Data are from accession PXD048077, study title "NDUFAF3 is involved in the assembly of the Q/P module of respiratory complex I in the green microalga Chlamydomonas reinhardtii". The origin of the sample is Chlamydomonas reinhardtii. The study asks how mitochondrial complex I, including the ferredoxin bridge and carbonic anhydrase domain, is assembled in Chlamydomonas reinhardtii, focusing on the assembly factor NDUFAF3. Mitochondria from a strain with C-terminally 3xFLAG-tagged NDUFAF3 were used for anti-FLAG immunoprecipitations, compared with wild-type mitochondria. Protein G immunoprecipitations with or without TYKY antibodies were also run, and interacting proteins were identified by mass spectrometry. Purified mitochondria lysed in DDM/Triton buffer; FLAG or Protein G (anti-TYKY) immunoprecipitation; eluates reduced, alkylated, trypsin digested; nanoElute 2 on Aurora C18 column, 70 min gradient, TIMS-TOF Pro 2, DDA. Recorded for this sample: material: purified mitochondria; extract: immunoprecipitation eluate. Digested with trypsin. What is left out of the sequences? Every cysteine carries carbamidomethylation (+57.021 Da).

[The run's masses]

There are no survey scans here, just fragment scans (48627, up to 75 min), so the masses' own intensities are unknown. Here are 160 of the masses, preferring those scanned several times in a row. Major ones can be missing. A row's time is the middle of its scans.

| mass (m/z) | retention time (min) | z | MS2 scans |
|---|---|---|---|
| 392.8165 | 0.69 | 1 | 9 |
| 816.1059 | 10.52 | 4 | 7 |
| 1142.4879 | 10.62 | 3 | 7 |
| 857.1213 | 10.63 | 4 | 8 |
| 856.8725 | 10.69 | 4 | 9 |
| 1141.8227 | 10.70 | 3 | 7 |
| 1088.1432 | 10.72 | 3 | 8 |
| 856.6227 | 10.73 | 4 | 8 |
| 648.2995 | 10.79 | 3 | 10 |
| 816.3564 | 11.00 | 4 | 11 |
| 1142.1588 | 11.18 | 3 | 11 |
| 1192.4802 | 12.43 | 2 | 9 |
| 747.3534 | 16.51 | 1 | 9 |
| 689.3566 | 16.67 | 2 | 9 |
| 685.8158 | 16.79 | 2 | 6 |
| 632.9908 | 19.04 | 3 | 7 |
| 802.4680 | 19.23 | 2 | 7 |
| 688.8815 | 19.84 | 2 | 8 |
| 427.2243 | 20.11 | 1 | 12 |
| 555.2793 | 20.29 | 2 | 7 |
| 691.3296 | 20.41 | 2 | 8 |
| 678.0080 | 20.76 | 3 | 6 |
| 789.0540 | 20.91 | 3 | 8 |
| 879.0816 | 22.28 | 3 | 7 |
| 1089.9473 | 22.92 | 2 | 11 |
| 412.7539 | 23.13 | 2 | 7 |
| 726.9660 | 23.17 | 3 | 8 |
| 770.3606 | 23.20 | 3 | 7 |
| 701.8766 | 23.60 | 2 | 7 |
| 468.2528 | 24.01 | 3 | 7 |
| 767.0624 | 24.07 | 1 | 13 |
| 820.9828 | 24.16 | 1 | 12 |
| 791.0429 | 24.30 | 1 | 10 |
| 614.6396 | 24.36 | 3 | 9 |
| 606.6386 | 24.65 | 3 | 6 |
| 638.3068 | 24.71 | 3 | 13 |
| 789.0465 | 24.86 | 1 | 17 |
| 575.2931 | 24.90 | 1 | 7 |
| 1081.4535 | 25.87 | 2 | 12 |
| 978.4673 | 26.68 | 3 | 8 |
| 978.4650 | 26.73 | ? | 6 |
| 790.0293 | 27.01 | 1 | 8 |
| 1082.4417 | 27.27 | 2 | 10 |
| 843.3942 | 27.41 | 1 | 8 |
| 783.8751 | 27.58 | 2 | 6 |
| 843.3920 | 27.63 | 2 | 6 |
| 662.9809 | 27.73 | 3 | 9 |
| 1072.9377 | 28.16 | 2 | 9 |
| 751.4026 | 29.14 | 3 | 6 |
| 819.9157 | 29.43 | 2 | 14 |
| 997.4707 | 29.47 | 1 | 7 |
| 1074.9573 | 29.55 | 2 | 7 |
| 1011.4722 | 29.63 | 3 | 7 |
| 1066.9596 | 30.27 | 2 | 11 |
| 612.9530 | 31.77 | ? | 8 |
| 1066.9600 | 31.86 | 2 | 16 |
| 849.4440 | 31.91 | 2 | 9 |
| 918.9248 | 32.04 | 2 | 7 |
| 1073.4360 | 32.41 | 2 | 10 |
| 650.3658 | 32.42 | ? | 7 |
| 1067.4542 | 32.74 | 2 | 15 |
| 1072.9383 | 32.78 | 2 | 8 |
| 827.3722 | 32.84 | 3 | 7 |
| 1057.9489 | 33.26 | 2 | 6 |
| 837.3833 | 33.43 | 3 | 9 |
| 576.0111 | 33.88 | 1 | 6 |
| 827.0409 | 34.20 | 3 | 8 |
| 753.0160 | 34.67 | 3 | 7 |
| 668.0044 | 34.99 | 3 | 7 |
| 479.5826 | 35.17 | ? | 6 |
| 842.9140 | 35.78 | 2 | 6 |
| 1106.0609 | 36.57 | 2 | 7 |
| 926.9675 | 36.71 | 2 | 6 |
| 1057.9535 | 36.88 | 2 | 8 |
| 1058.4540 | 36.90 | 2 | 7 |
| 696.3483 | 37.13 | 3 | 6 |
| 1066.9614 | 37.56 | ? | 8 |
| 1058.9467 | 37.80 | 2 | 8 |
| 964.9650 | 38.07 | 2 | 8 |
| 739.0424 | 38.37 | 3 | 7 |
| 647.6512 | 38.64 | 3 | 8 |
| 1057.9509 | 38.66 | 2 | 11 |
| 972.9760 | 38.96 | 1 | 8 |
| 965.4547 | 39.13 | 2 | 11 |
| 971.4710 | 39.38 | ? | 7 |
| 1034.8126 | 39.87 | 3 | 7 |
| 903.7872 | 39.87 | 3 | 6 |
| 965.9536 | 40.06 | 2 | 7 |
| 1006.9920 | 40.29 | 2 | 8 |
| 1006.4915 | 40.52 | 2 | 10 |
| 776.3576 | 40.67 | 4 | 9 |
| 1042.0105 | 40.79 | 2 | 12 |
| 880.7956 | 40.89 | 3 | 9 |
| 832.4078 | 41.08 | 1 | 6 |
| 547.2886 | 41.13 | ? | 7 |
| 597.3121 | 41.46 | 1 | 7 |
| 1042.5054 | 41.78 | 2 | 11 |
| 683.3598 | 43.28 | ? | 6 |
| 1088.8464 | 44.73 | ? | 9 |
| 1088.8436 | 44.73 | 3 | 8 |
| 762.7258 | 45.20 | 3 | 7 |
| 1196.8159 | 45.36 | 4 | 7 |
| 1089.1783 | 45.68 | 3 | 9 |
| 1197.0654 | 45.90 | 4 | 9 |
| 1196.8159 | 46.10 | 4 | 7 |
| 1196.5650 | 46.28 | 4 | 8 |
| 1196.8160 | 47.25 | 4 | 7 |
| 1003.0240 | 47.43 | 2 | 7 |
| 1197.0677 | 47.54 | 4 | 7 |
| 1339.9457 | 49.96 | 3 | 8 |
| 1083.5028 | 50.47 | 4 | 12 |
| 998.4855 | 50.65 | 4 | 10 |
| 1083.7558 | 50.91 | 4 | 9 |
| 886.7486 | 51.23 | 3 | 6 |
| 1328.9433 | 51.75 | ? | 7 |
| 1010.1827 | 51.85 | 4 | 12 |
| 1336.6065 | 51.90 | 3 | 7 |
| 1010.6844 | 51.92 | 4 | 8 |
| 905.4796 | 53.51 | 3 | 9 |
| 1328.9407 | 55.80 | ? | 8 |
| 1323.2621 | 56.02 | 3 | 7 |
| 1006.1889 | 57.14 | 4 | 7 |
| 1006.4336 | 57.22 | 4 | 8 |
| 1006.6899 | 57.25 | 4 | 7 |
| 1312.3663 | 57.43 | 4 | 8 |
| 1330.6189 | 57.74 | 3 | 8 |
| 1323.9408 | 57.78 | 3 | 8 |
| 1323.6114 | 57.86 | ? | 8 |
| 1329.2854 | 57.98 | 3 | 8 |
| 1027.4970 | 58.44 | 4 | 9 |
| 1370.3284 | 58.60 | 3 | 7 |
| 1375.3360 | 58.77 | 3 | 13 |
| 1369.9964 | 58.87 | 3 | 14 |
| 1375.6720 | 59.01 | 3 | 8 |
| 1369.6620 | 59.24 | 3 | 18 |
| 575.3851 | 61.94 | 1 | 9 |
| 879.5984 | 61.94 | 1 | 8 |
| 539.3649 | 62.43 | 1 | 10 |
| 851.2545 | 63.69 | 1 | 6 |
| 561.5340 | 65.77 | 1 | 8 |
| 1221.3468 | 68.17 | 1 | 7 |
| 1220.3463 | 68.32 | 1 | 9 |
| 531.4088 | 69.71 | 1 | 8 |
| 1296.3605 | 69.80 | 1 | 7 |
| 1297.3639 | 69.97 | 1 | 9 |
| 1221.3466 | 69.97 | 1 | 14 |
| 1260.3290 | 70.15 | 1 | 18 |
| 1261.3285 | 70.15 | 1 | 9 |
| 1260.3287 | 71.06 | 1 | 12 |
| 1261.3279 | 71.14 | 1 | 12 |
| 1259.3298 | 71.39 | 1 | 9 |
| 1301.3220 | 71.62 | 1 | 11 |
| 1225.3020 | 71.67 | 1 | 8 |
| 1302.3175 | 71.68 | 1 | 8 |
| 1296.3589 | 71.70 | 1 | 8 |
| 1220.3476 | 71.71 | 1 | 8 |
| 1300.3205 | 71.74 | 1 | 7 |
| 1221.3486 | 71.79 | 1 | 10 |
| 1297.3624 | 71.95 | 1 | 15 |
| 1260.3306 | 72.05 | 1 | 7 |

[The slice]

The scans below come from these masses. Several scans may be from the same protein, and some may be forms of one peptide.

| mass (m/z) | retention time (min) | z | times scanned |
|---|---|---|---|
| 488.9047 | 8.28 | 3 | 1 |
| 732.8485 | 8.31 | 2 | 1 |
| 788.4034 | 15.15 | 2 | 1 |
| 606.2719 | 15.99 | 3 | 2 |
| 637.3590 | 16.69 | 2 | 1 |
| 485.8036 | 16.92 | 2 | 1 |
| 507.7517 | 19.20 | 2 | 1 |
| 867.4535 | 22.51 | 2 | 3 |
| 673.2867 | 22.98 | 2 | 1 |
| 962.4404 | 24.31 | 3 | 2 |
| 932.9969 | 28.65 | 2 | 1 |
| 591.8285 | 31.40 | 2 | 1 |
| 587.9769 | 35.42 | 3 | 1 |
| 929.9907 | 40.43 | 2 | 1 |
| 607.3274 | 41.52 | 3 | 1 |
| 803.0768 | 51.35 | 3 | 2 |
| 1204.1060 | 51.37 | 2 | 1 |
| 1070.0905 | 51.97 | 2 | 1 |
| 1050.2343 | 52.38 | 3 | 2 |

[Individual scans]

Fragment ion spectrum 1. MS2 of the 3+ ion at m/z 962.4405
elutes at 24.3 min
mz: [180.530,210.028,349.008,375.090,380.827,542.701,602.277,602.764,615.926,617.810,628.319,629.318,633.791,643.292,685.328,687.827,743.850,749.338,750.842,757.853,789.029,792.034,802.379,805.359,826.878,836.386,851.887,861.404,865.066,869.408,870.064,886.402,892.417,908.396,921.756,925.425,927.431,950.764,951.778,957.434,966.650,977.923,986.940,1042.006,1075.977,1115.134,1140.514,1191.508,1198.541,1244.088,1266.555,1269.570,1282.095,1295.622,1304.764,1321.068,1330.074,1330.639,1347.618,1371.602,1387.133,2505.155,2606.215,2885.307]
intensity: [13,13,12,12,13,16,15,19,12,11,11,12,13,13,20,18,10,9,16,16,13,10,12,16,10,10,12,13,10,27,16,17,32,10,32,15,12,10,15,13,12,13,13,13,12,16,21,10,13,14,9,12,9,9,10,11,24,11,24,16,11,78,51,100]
Possible peptides:
1) LLEGEDAHLSSSQFSSGSQSSRDVTSSS (0.60)
2) something else (0.40)
Annotated peaks: 836.386 b16-NH3++, 908.396 y9-NH3, 925.425 y9, 1140.514 y11, 1266.555 y13-H2O, 1321.068 y26-H2O++, 1330.074 y26++, 1371.602 y14, 2505.155 b24, 2606.215 b25, 2885.307 precursor

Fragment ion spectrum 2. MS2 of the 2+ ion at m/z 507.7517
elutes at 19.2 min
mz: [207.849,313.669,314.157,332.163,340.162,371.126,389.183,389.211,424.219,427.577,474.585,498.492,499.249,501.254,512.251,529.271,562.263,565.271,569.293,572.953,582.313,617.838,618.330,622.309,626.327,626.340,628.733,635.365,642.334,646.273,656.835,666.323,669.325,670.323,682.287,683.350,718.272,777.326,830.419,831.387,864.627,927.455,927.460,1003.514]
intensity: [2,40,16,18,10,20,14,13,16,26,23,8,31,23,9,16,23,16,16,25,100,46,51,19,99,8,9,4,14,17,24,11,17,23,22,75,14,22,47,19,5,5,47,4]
Possible peptides:
1) SPFGPPGAER (0.99)
Source protein: Uncharacterized protein (CHLRE_09g417100v5, A8J535)
Annotated peaks: 313.669 y6++, 332.163 b3, 389.183 b4, 499.249 precursor-NH3++, 512.251 y5-NH3, 529.271 y5, 565.271 b6-H2O, 622.309 b7-H2O, 626.327 y6, 666.323 y7-NH3, 683.350 y7, 830.419 y8, 927.460 y9

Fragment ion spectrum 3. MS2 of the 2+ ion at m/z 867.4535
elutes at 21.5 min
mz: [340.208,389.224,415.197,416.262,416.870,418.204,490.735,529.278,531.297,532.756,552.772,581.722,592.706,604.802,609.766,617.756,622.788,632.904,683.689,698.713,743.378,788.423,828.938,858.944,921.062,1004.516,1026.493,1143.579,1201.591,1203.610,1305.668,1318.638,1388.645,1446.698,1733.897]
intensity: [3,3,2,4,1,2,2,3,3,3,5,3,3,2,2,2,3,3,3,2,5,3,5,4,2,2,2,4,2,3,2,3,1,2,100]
Possible peptides:
1) FLQGAGTDRGTVDQIR (0.90)
Source protein: Phototropin (PHOT, Q8LPD9)
Annotated peaks: 389.224 b3, 416.262 y3, 531.297 y4, 552.772 b11++, 788.423 y7, 858.944 precursor-NH3++, 1143.579 y10-NH3, 1203.610 b12, 1318.638 b13, 1446.698 b14, 1733.897 precursor

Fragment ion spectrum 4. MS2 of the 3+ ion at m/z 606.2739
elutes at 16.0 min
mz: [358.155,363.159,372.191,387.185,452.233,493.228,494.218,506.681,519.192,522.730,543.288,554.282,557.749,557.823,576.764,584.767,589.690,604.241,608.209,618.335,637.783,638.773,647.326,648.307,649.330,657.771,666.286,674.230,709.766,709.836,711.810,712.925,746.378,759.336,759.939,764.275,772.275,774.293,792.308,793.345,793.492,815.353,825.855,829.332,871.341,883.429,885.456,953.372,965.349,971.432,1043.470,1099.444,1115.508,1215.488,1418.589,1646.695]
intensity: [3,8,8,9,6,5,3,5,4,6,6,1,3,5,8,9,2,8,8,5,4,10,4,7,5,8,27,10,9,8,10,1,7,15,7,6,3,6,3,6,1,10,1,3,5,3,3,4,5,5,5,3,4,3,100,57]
Possible peptides:
1) GLEVSGCACHVGSAEQR (0.99)
Source protein: Ketoreductase domain-containing protein (CHLRE_03g191850v5, A8IWD2)
Annotated peaks: 543.288 b6, 557.749 y10++, 637.783 y11++, 657.771 b13++, 666.286 y12++, 746.378 y7, 759.336 y14++, 815.353 y15-NH3++, 883.429 y8, 1043.470 y9, 1418.589 y13, 1646.695 y15

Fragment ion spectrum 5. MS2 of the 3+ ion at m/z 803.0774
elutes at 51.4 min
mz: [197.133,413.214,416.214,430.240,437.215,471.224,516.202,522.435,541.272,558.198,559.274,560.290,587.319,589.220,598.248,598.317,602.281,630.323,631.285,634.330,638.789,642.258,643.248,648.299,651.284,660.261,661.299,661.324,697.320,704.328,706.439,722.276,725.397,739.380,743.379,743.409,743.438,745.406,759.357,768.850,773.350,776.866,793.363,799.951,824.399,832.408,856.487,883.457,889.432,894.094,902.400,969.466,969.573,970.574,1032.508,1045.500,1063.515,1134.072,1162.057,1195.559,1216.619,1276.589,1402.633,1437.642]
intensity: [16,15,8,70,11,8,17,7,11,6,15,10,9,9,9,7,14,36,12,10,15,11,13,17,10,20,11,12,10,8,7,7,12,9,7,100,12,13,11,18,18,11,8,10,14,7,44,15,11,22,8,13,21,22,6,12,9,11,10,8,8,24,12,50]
Possible peptides:
1) SGGSSSGSALQLENYLLLAEPSAR (0.90)
Source protein: Phototropin (PHOT, Q8LPD9)
Annotated peaks: 413.214 y4-NH3, 430.240 y4, 541.272 y5-H2O, 559.274 y5, 589.220 b8-H2O, 630.323 y6, 660.261 b9-H2O, 725.397 y7-H2O, 743.409 y7, 773.350 b10-H2O, 856.487 y8, 902.400 b11-NH3, 969.573 y9, 970.574 y9 isotope, 1032.508 b12

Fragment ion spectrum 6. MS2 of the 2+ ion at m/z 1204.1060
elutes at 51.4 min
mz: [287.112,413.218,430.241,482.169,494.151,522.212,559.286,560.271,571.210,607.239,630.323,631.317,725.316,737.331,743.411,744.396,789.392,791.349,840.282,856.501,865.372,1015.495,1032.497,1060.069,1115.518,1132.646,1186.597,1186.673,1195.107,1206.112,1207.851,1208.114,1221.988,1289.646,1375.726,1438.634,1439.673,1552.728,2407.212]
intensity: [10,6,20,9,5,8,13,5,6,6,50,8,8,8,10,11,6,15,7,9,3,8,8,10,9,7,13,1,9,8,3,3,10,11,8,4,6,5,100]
The same neutral mass as scan 5, in a different charge state and at about the same time. Shared peaks include that scan's b12, y4, y5, y6, y7 and y8.
Possible peptides:
1) SGGSSSGSALQLENYLLLAEPSAR (0.90)
Source protein: Phototropin (PHOT, Q8LPD9)
Annotated peaks: 413.218 y4-NH3, 430.241 y4, 559.286 y5, 607.239 b8, 630.323 y6, 743.411 y7, 791.349 b10, 856.501 y8, 1032.497 b12, 1060.069 y20++, 1132.646 y10, 1195.107 precursor-H2O++, 1375.726 y12, 1438.634 b15, 2407.212 precursor

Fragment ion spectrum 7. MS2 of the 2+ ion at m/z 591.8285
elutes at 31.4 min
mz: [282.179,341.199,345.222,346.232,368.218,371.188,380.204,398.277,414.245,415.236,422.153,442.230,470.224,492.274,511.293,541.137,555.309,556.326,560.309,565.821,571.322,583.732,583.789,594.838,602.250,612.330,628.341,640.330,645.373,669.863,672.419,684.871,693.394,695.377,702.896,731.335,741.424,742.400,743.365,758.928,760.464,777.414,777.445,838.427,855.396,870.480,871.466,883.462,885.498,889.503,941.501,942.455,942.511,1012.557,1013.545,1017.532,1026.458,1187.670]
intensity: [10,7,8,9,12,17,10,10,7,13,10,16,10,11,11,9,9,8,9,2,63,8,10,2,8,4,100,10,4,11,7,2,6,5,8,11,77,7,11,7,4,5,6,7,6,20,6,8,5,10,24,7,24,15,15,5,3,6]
Possible peptides:
1) GLAAELGPEGIR (0.99)
Source protein: Ketoreductase domain-containing protein (CHLRE_03g191850v5, A8IWD2)
Annotated peaks: 345.222 y3, 442.230 b5, 555.309 b6, 571.322 y5, 612.330 b7, 628.341 y6, 741.424 y7, 838.427 b9, 870.480 y8, 941.501 y9, 942.511 y9 isotope, 1012.557 y10

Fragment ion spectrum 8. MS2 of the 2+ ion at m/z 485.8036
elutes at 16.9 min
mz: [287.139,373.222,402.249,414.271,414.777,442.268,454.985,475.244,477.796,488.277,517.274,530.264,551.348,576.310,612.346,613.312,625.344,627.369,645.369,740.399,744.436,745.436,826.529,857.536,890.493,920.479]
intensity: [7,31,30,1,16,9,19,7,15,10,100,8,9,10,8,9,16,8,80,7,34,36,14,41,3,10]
Possible peptides:
1) LLVKDVGAR (0.99)
Source protein: Phototropin (PHOT, Q8LPD9)
Annotated peaks: 402.249 y4, 442.268 int(VKDV), 517.274 y5, 551.348 b5-H2O, 627.369 y6-H2O, 645.369 y6, 744.436 y7, 857.536 y8

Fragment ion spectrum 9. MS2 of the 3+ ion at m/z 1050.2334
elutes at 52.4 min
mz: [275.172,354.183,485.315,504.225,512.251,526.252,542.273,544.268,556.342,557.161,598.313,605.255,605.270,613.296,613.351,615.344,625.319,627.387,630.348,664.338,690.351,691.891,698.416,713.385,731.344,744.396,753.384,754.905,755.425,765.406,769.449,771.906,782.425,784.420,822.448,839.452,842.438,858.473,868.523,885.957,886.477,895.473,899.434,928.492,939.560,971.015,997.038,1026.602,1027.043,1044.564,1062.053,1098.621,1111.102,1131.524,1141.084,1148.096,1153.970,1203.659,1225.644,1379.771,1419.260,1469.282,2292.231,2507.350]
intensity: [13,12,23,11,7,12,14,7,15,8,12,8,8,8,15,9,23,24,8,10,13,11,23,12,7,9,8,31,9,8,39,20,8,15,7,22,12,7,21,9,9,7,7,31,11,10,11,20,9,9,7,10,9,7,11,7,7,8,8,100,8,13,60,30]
Possible peptides:
1) TIVDDVTIAVEKAEGVEPGQASAVAAAAPLGAK (0.99)
Source protein: Phototropin (PHOT, Q8LPD9)
Annotated peaks: 275.172 y3, 485.315 y5, 512.251 int(PGQASA), 526.252 b5-H2O, 544.268 b5, 556.342 y6, 613.351 y14++, 625.319 b6-H2O, 627.387 y7, 698.416 y8, 754.905 y17++, 769.449 y9, 839.452 b8-H2O, 868.523 y10, 928.492 b9, 939.560 y11, 997.038 y22++, 1026.602 y12, 1044.564 precursor-NH3+++, 1062.053 b21++, 1111.102 y24++, 1141.084 b23++, 1379.771 y16, 2292.231 y25

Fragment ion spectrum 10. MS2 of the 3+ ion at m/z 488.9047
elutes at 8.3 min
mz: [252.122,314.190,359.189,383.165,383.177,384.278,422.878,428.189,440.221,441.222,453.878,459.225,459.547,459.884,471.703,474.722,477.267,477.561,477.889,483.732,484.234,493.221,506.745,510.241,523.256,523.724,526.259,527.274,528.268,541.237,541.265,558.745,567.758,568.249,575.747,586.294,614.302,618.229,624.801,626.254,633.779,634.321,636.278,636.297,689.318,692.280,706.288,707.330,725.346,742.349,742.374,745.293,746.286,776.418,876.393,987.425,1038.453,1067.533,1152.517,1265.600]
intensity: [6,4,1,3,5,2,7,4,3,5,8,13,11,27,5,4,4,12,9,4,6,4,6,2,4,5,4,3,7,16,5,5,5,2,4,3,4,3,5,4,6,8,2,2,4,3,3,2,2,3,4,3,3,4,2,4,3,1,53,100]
Possible peptides:
1) AQLADSHQSHGTGR (0.99)
Source protein: Uncharacterized protein (CHLRE_09g417100v5, A8J535)
Annotated peaks: 440.221 y8++, 474.722 y9-H2O++, 483.732 y9++, 510.241 y5-NH3, 527.274 y5, 541.237 y10++, 567.758 y11-H2O++, 568.249 y11-NH3++, 586.294 b6, 614.302 y6, 624.801 y12-NH3++, 725.346 y7-NH3, 742.349 y7, 1152.517 y11, 1265.600 y12

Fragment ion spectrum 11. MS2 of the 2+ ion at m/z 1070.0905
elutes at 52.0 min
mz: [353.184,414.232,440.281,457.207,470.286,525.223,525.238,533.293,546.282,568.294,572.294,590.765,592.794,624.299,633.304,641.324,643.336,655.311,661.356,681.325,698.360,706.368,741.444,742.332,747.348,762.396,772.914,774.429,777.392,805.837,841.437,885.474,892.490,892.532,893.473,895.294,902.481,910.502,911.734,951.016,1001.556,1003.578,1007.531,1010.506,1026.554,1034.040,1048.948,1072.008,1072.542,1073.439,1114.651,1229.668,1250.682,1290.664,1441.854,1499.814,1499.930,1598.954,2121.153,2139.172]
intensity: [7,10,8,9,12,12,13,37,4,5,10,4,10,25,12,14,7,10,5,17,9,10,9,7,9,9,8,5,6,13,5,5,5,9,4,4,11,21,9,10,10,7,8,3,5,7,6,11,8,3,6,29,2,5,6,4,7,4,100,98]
Possible peptides:
1) QLGAGDVGLVDLVQLQGSELK (0.99)
Source protein: Phototropin (PHOT, Q8LPD9)
Annotated peaks: 353.184 b4-NH3, 525.223 b6-NH3, 533.293 y5, 624.299 b7-NH3, 641.324 b7, 643.336 y6-H2O, 661.356 y6, 681.325 b8-NH3, 698.360 b8, 774.429 y7, 885.474 y17++, 892.490 b10-H2O, 893.473 b10-NH3, 902.481 y8, 910.502 b10, 1001.556 y9, 1007.531 b11-H2O, 1114.651 y10, 1229.668 y11, 1441.854 y13, 2139.172 precursor

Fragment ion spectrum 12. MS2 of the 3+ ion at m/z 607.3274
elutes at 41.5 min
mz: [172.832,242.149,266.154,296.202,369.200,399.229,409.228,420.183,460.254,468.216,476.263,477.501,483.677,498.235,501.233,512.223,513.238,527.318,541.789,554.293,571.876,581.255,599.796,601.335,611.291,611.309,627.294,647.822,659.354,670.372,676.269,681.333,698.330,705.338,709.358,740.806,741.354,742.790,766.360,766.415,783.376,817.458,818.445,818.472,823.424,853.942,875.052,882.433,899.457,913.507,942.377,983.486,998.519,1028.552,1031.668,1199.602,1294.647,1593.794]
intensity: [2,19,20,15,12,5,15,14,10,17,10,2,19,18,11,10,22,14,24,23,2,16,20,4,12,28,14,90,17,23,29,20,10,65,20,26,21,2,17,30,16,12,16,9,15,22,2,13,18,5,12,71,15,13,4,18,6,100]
Possible peptides:
1) LLLADPDVTVDALDHGR (0.99)
Source protein: histone deacetylase (CHLRE_11g469600v5, A0A2K3D892)
Annotated peaks: 369.200 y3, 541.789 y10++, 647.822 y12++, 705.338 y13++, 766.360 y7-NH3, 783.376 y7, 823.424 b16++, 853.942 y16++, 882.433 y8, 983.486 y9, 1294.647 y12, 1593.794 y15

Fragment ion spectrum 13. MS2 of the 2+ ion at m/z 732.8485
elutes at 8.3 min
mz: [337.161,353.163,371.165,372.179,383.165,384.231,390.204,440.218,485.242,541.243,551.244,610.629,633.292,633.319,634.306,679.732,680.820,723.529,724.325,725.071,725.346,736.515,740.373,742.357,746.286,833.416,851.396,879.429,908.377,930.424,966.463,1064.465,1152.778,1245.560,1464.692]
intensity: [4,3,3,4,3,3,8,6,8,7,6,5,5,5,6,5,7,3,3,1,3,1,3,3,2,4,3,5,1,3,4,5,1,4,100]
Same neutral mass as scan 10, in a different charge state and at about the same time. Shared peaks include scan 10's y7, y8++ and y10++.
Possible peptides:
1) AQLADSHQSHGTGR (0.99)
Source protein: Uncharacterized protein (CHLRE_09g417100v5, A8J535)
Annotated peaks: 353.163 b7-H2O++, 383.165 int(SHGT), 384.231 b4, 390.204 y4, 440.218 y8++, 541.243 y10++, 633.292 y12++, 724.325 precursor-NH3++, 725.346 y7-NH3, 742.357 y7, 851.396 b8, 879.429 y8, 966.463 y9, 1064.465 y10-NH3, 1464.692 precursor

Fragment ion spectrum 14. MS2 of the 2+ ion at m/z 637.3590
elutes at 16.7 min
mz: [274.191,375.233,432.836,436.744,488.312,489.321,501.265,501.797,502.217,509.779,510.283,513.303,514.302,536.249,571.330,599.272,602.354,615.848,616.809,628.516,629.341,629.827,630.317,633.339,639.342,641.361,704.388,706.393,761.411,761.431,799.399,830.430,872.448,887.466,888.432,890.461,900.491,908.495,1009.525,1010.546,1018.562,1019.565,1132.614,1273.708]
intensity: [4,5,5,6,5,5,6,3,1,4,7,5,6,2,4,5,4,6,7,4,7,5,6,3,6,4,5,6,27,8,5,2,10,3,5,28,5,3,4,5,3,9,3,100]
Possible peptides:
1) AAIKEGSELTVR (0.99)
Source protein: Phototropin (PHOT, Q8LPD9)
Annotated peaks: 274.191 y2, 375.233 y3, 488.312 y4, 501.265 y9-NH3++, 509.779 y9++, 513.303 b5, 639.342 b7-H2O, 704.388 y6, 761.411 y7, 872.448 y8-H2O, 890.461 y8, 1018.562 y9, 1273.708 precursor

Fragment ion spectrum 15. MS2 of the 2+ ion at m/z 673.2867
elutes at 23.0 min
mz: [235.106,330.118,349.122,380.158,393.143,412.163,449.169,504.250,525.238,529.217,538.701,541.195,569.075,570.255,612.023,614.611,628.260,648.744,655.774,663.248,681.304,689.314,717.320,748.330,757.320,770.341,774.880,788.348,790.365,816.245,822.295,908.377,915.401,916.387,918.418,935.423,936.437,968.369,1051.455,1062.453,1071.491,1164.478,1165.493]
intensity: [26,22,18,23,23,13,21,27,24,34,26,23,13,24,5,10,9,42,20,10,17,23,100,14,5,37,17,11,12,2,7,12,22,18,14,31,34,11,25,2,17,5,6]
Possible peptides:
1) AAGGSSTGGAAFDNY (0.90)
Source protein: Phototropin (PHOT, Q8LPD9)
Annotated peaks: 393.143 y3-H2O, 541.195 y4-NH3, 628.260 b9-H2O, 717.320 b10, 757.320 y7, 770.341 b11-H2O, 788.348 b11, 915.401 y9, 935.423 b12, 1164.478 b14

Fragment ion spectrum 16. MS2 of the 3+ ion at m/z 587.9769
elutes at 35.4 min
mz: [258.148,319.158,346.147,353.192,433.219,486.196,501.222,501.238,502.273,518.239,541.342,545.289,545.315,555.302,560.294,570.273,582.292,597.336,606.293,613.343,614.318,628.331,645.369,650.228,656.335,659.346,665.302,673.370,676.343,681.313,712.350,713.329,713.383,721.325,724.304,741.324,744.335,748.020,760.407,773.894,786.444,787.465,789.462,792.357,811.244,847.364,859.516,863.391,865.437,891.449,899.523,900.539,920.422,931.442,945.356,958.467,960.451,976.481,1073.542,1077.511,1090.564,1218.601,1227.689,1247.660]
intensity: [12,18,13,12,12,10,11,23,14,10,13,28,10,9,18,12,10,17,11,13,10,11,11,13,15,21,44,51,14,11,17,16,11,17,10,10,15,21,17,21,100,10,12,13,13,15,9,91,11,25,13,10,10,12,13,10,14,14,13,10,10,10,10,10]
Possible peptides:
1) ADDKAYQALLQLQER (0.90)
Source protein: Phototropin (PHOT, Q8LPD9)
Annotated peaks: 501.238 b5, 545.289 b10++, 545.315 y4, 582.292 precursor-NH3+++, 656.335 y5-NH3, 673.370 y5, 786.444 y6, 792.357 b7, 863.391 b8, 899.523 y7, 958.467 b9-H2O, 976.481 b9

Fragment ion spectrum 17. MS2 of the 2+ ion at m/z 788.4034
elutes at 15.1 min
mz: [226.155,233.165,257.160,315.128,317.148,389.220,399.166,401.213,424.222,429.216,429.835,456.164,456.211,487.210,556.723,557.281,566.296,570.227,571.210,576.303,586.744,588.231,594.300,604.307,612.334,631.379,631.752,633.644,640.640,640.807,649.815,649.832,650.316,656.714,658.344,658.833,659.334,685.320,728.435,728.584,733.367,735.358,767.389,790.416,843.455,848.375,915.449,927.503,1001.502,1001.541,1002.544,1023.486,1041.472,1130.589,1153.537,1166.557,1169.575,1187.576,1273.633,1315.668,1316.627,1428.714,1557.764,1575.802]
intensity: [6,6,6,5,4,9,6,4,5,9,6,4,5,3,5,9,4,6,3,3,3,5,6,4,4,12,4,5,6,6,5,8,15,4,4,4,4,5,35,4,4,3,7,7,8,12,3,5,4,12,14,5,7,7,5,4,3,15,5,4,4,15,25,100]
Possible peptides:
1) FLQGEGTDPKEVQK (0.99)
Source protein: Phototropin (PHOT, Q8LPD9)
Annotated peaks: 233.165 a2, 257.160 y2-H2O, 315.128 int(QGE), 389.220 b3, 429.216 b4-NH3, 557.281 b5-H2O, 594.300 y11++, 631.379 y5, 649.815 y12-NH3++, 728.435 y6, 843.455 y7, 848.375 b8, 1001.541 y9, 1002.544 y9 isotope, 1130.589 y10, 1169.575 y11-H2O, 1187.576 y11, 1315.668 y12, 1428.714 y13, 1575.802 precursor

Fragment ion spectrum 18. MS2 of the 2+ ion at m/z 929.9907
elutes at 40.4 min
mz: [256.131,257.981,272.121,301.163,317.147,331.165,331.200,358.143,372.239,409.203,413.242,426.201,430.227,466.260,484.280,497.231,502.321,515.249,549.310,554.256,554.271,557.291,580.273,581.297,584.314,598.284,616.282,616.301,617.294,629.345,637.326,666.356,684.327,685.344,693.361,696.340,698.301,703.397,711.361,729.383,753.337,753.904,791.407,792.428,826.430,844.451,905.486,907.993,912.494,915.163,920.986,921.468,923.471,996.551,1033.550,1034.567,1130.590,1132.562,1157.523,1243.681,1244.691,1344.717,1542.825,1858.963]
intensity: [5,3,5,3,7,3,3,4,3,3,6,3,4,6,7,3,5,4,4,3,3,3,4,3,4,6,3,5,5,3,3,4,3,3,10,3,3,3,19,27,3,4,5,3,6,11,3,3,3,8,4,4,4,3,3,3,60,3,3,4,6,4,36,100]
Possible peptides:
1) ATGSPTTLPEISSDELLK (0.90)
Source protein: Rhodanese domain-containing protein (CHLRE_05g247400v5, A0A2K3DS64)
Annotated peaks: 317.147 b4, 413.242 int(PTTL), 497.231 b6-H2O, 502.321 y4, 515.249 b6, 557.291 y10-NH3++, 598.284 b7-H2O, 616.301 b7, 711.361 b8-H2O, 729.383 b8, 791.407 y7, 826.430 b9, 920.986 precursor-H2O++, 921.468 precursor-NH3++, 1033.550 y9, 1130.590 y10, 1243.681 y11, 1244.691 y11 isotope, 1344.717 y12, 1542.825 y14, 1858.963 precursor

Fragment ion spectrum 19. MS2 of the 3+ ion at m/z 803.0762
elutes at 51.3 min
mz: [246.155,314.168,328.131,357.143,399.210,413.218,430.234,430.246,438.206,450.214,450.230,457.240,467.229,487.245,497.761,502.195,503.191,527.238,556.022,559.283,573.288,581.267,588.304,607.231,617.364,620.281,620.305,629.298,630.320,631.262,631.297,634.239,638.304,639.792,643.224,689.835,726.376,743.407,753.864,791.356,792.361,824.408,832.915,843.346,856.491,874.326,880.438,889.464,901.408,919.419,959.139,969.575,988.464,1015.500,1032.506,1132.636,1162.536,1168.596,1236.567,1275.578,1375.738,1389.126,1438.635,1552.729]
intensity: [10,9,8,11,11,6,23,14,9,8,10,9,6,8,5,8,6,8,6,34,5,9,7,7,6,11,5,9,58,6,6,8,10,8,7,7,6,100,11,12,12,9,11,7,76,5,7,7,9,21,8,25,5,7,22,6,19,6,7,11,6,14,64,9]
The same precursor as scan 5 and at about the same time. Shared peaks include scan 5's b12, y4, y5, y6, y7, y8 and y9.
Possible peptides:
1) SGGSSSGSALQLENYLLLAEPSAR (0.99)
Source protein: Phototropin (PHOT, Q8LPD9)
Annotated peaks: 246.155 y2, 413.218 y4-NH3, 430.246 y4, 502.195 b7-H2O, 559.283 y5, 607.231 b8, 630.320 y6, 726.376 y7-NH3, 743.407 y7, 791.356 b10, 792.361 b10 isotope, 856.491 y8, 901.408 b11-H2O, 919.419 b11, 969.575 y9, 1032.506 b12, 1132.636 y10, 1275.578 b14, 1375.738 y12, 1438.635 b15

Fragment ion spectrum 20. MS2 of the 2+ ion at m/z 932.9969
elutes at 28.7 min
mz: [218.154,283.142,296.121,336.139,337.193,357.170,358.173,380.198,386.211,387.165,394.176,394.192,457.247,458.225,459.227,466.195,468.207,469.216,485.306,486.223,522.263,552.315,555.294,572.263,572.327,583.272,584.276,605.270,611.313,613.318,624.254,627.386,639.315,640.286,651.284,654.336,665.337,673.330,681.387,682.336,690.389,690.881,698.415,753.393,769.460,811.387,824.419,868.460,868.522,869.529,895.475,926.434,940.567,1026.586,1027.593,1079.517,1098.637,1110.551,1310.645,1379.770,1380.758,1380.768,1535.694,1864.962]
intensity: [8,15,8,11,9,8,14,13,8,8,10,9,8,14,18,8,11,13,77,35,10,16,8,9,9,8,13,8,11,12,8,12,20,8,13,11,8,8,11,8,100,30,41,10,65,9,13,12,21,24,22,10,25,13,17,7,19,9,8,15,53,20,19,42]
Relative to scan 9, the neutral mass is about 1283.70 Da lighter. The peaks in common include scan 9's y5, y7, y8, y9, y10, y12 and y16.
Possible peptides:
1) AEGVEPGQASAVAAAAPLGAK (0.99)
Source protein: Phototropin (PHOT, Q8LPD9)
Annotated peaks: 218.154 y2, 283.142 int(PGQ), 357.170 b4, 358.173 int(QASA), 458.225 a5, 468.207 b5-H2O, 485.306 y5, 486.223 b5, 583.272 b6, 627.386 y7, 640.286 b7, 681.387 y8-NH3, 690.389 y16++, 698.415 y8, 769.460 y9, 868.522 y10, 926.434 b10, 1026.586 y12, 1027.593 y12 isotope, 1079.517 b12-NH3, 1379.770 y16, 1380.768 y16 isotope

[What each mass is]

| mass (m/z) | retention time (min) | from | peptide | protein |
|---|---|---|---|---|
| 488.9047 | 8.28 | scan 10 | AQLADSHQSHGTGR | Uncharacterized protein (A8J535) |
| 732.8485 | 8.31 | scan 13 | AQLADSHQSHGTGR | Uncharacterized protein (A8J535) |
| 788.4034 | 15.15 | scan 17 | FLQGEGTDPKEVQK | PHOT |
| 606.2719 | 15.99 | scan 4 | GLEVSGCACHVGSAEQR | Ketoreductase domain-containing protein (A8IWD2) |
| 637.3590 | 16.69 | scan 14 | AAIKEGSELTVR | PHOT |
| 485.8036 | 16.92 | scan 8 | LLVKDVGAR | PHOT |
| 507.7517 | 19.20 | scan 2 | SPFGPPGAER | Uncharacterized protein (A8J535) |
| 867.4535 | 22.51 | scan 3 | FLQGAGTDRGTVDQIR | PHOT |
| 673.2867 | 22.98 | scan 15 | AAGGSSTGGAAFDNY | PHOT |
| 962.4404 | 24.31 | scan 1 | LLEGEDAHLSSSQFSSGSQSSRDVTSSS (uncertain) | - |
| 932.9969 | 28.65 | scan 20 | AEGVEPGQASAVAAAAPLGAK | PHOT |
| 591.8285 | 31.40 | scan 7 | GLAAELGPEGIR | Ketoreductase domain-containing protein (A8IWD2) |
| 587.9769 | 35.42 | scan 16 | ADDKAYQALLQLQER | PHOT |
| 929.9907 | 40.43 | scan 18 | ATGSPTTLPEISSDELLK | Rhodanese domain-containing protein (A0A2K3DS64) |
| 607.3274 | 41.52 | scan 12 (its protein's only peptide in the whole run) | LLLADPDVTVDALDHGR | histone deacetylase (A0A2K3D892) (rests on one peptide) |
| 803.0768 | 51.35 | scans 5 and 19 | SGGSSSGSALQLENYLLLAEPSAR | PHOT |
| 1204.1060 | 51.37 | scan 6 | SGGSSSGSALQLENYLLLAEPSAR | PHOT |
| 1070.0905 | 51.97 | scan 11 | QLGAGDVGLVDLVQLQGSELK | PHOT |
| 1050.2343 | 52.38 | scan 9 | TIVDDVTIAVEKAEGVEPGQASAVAAAAPLGAK | PHOT |

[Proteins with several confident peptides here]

- Scans 2, 10 and 13: 2 peptides of Uncharacterized protein (CHLRE_09g417100v5, A8J535). These scans cover residues 103-112 and 193-206 of its 206 residues.
- Scans 3, 5, 6, 8, 9, 11, 14, 15, 16, 17, 19 and 20: 10 peptides of Phototropin (PHOT, Q8LPD9). These scans cover residues 59-72, 155-187, 252-279, 381-395, 409-429, 585-608, 688-696 and 735-749 of its 749 residues.
- Scans 4 and 7: 2 peptides of Ketoreductase domain-containing protein (CHLRE_03g191850v5, A8IWD2). These scans cover residues 66-82 and 181-192 of its 264 residues.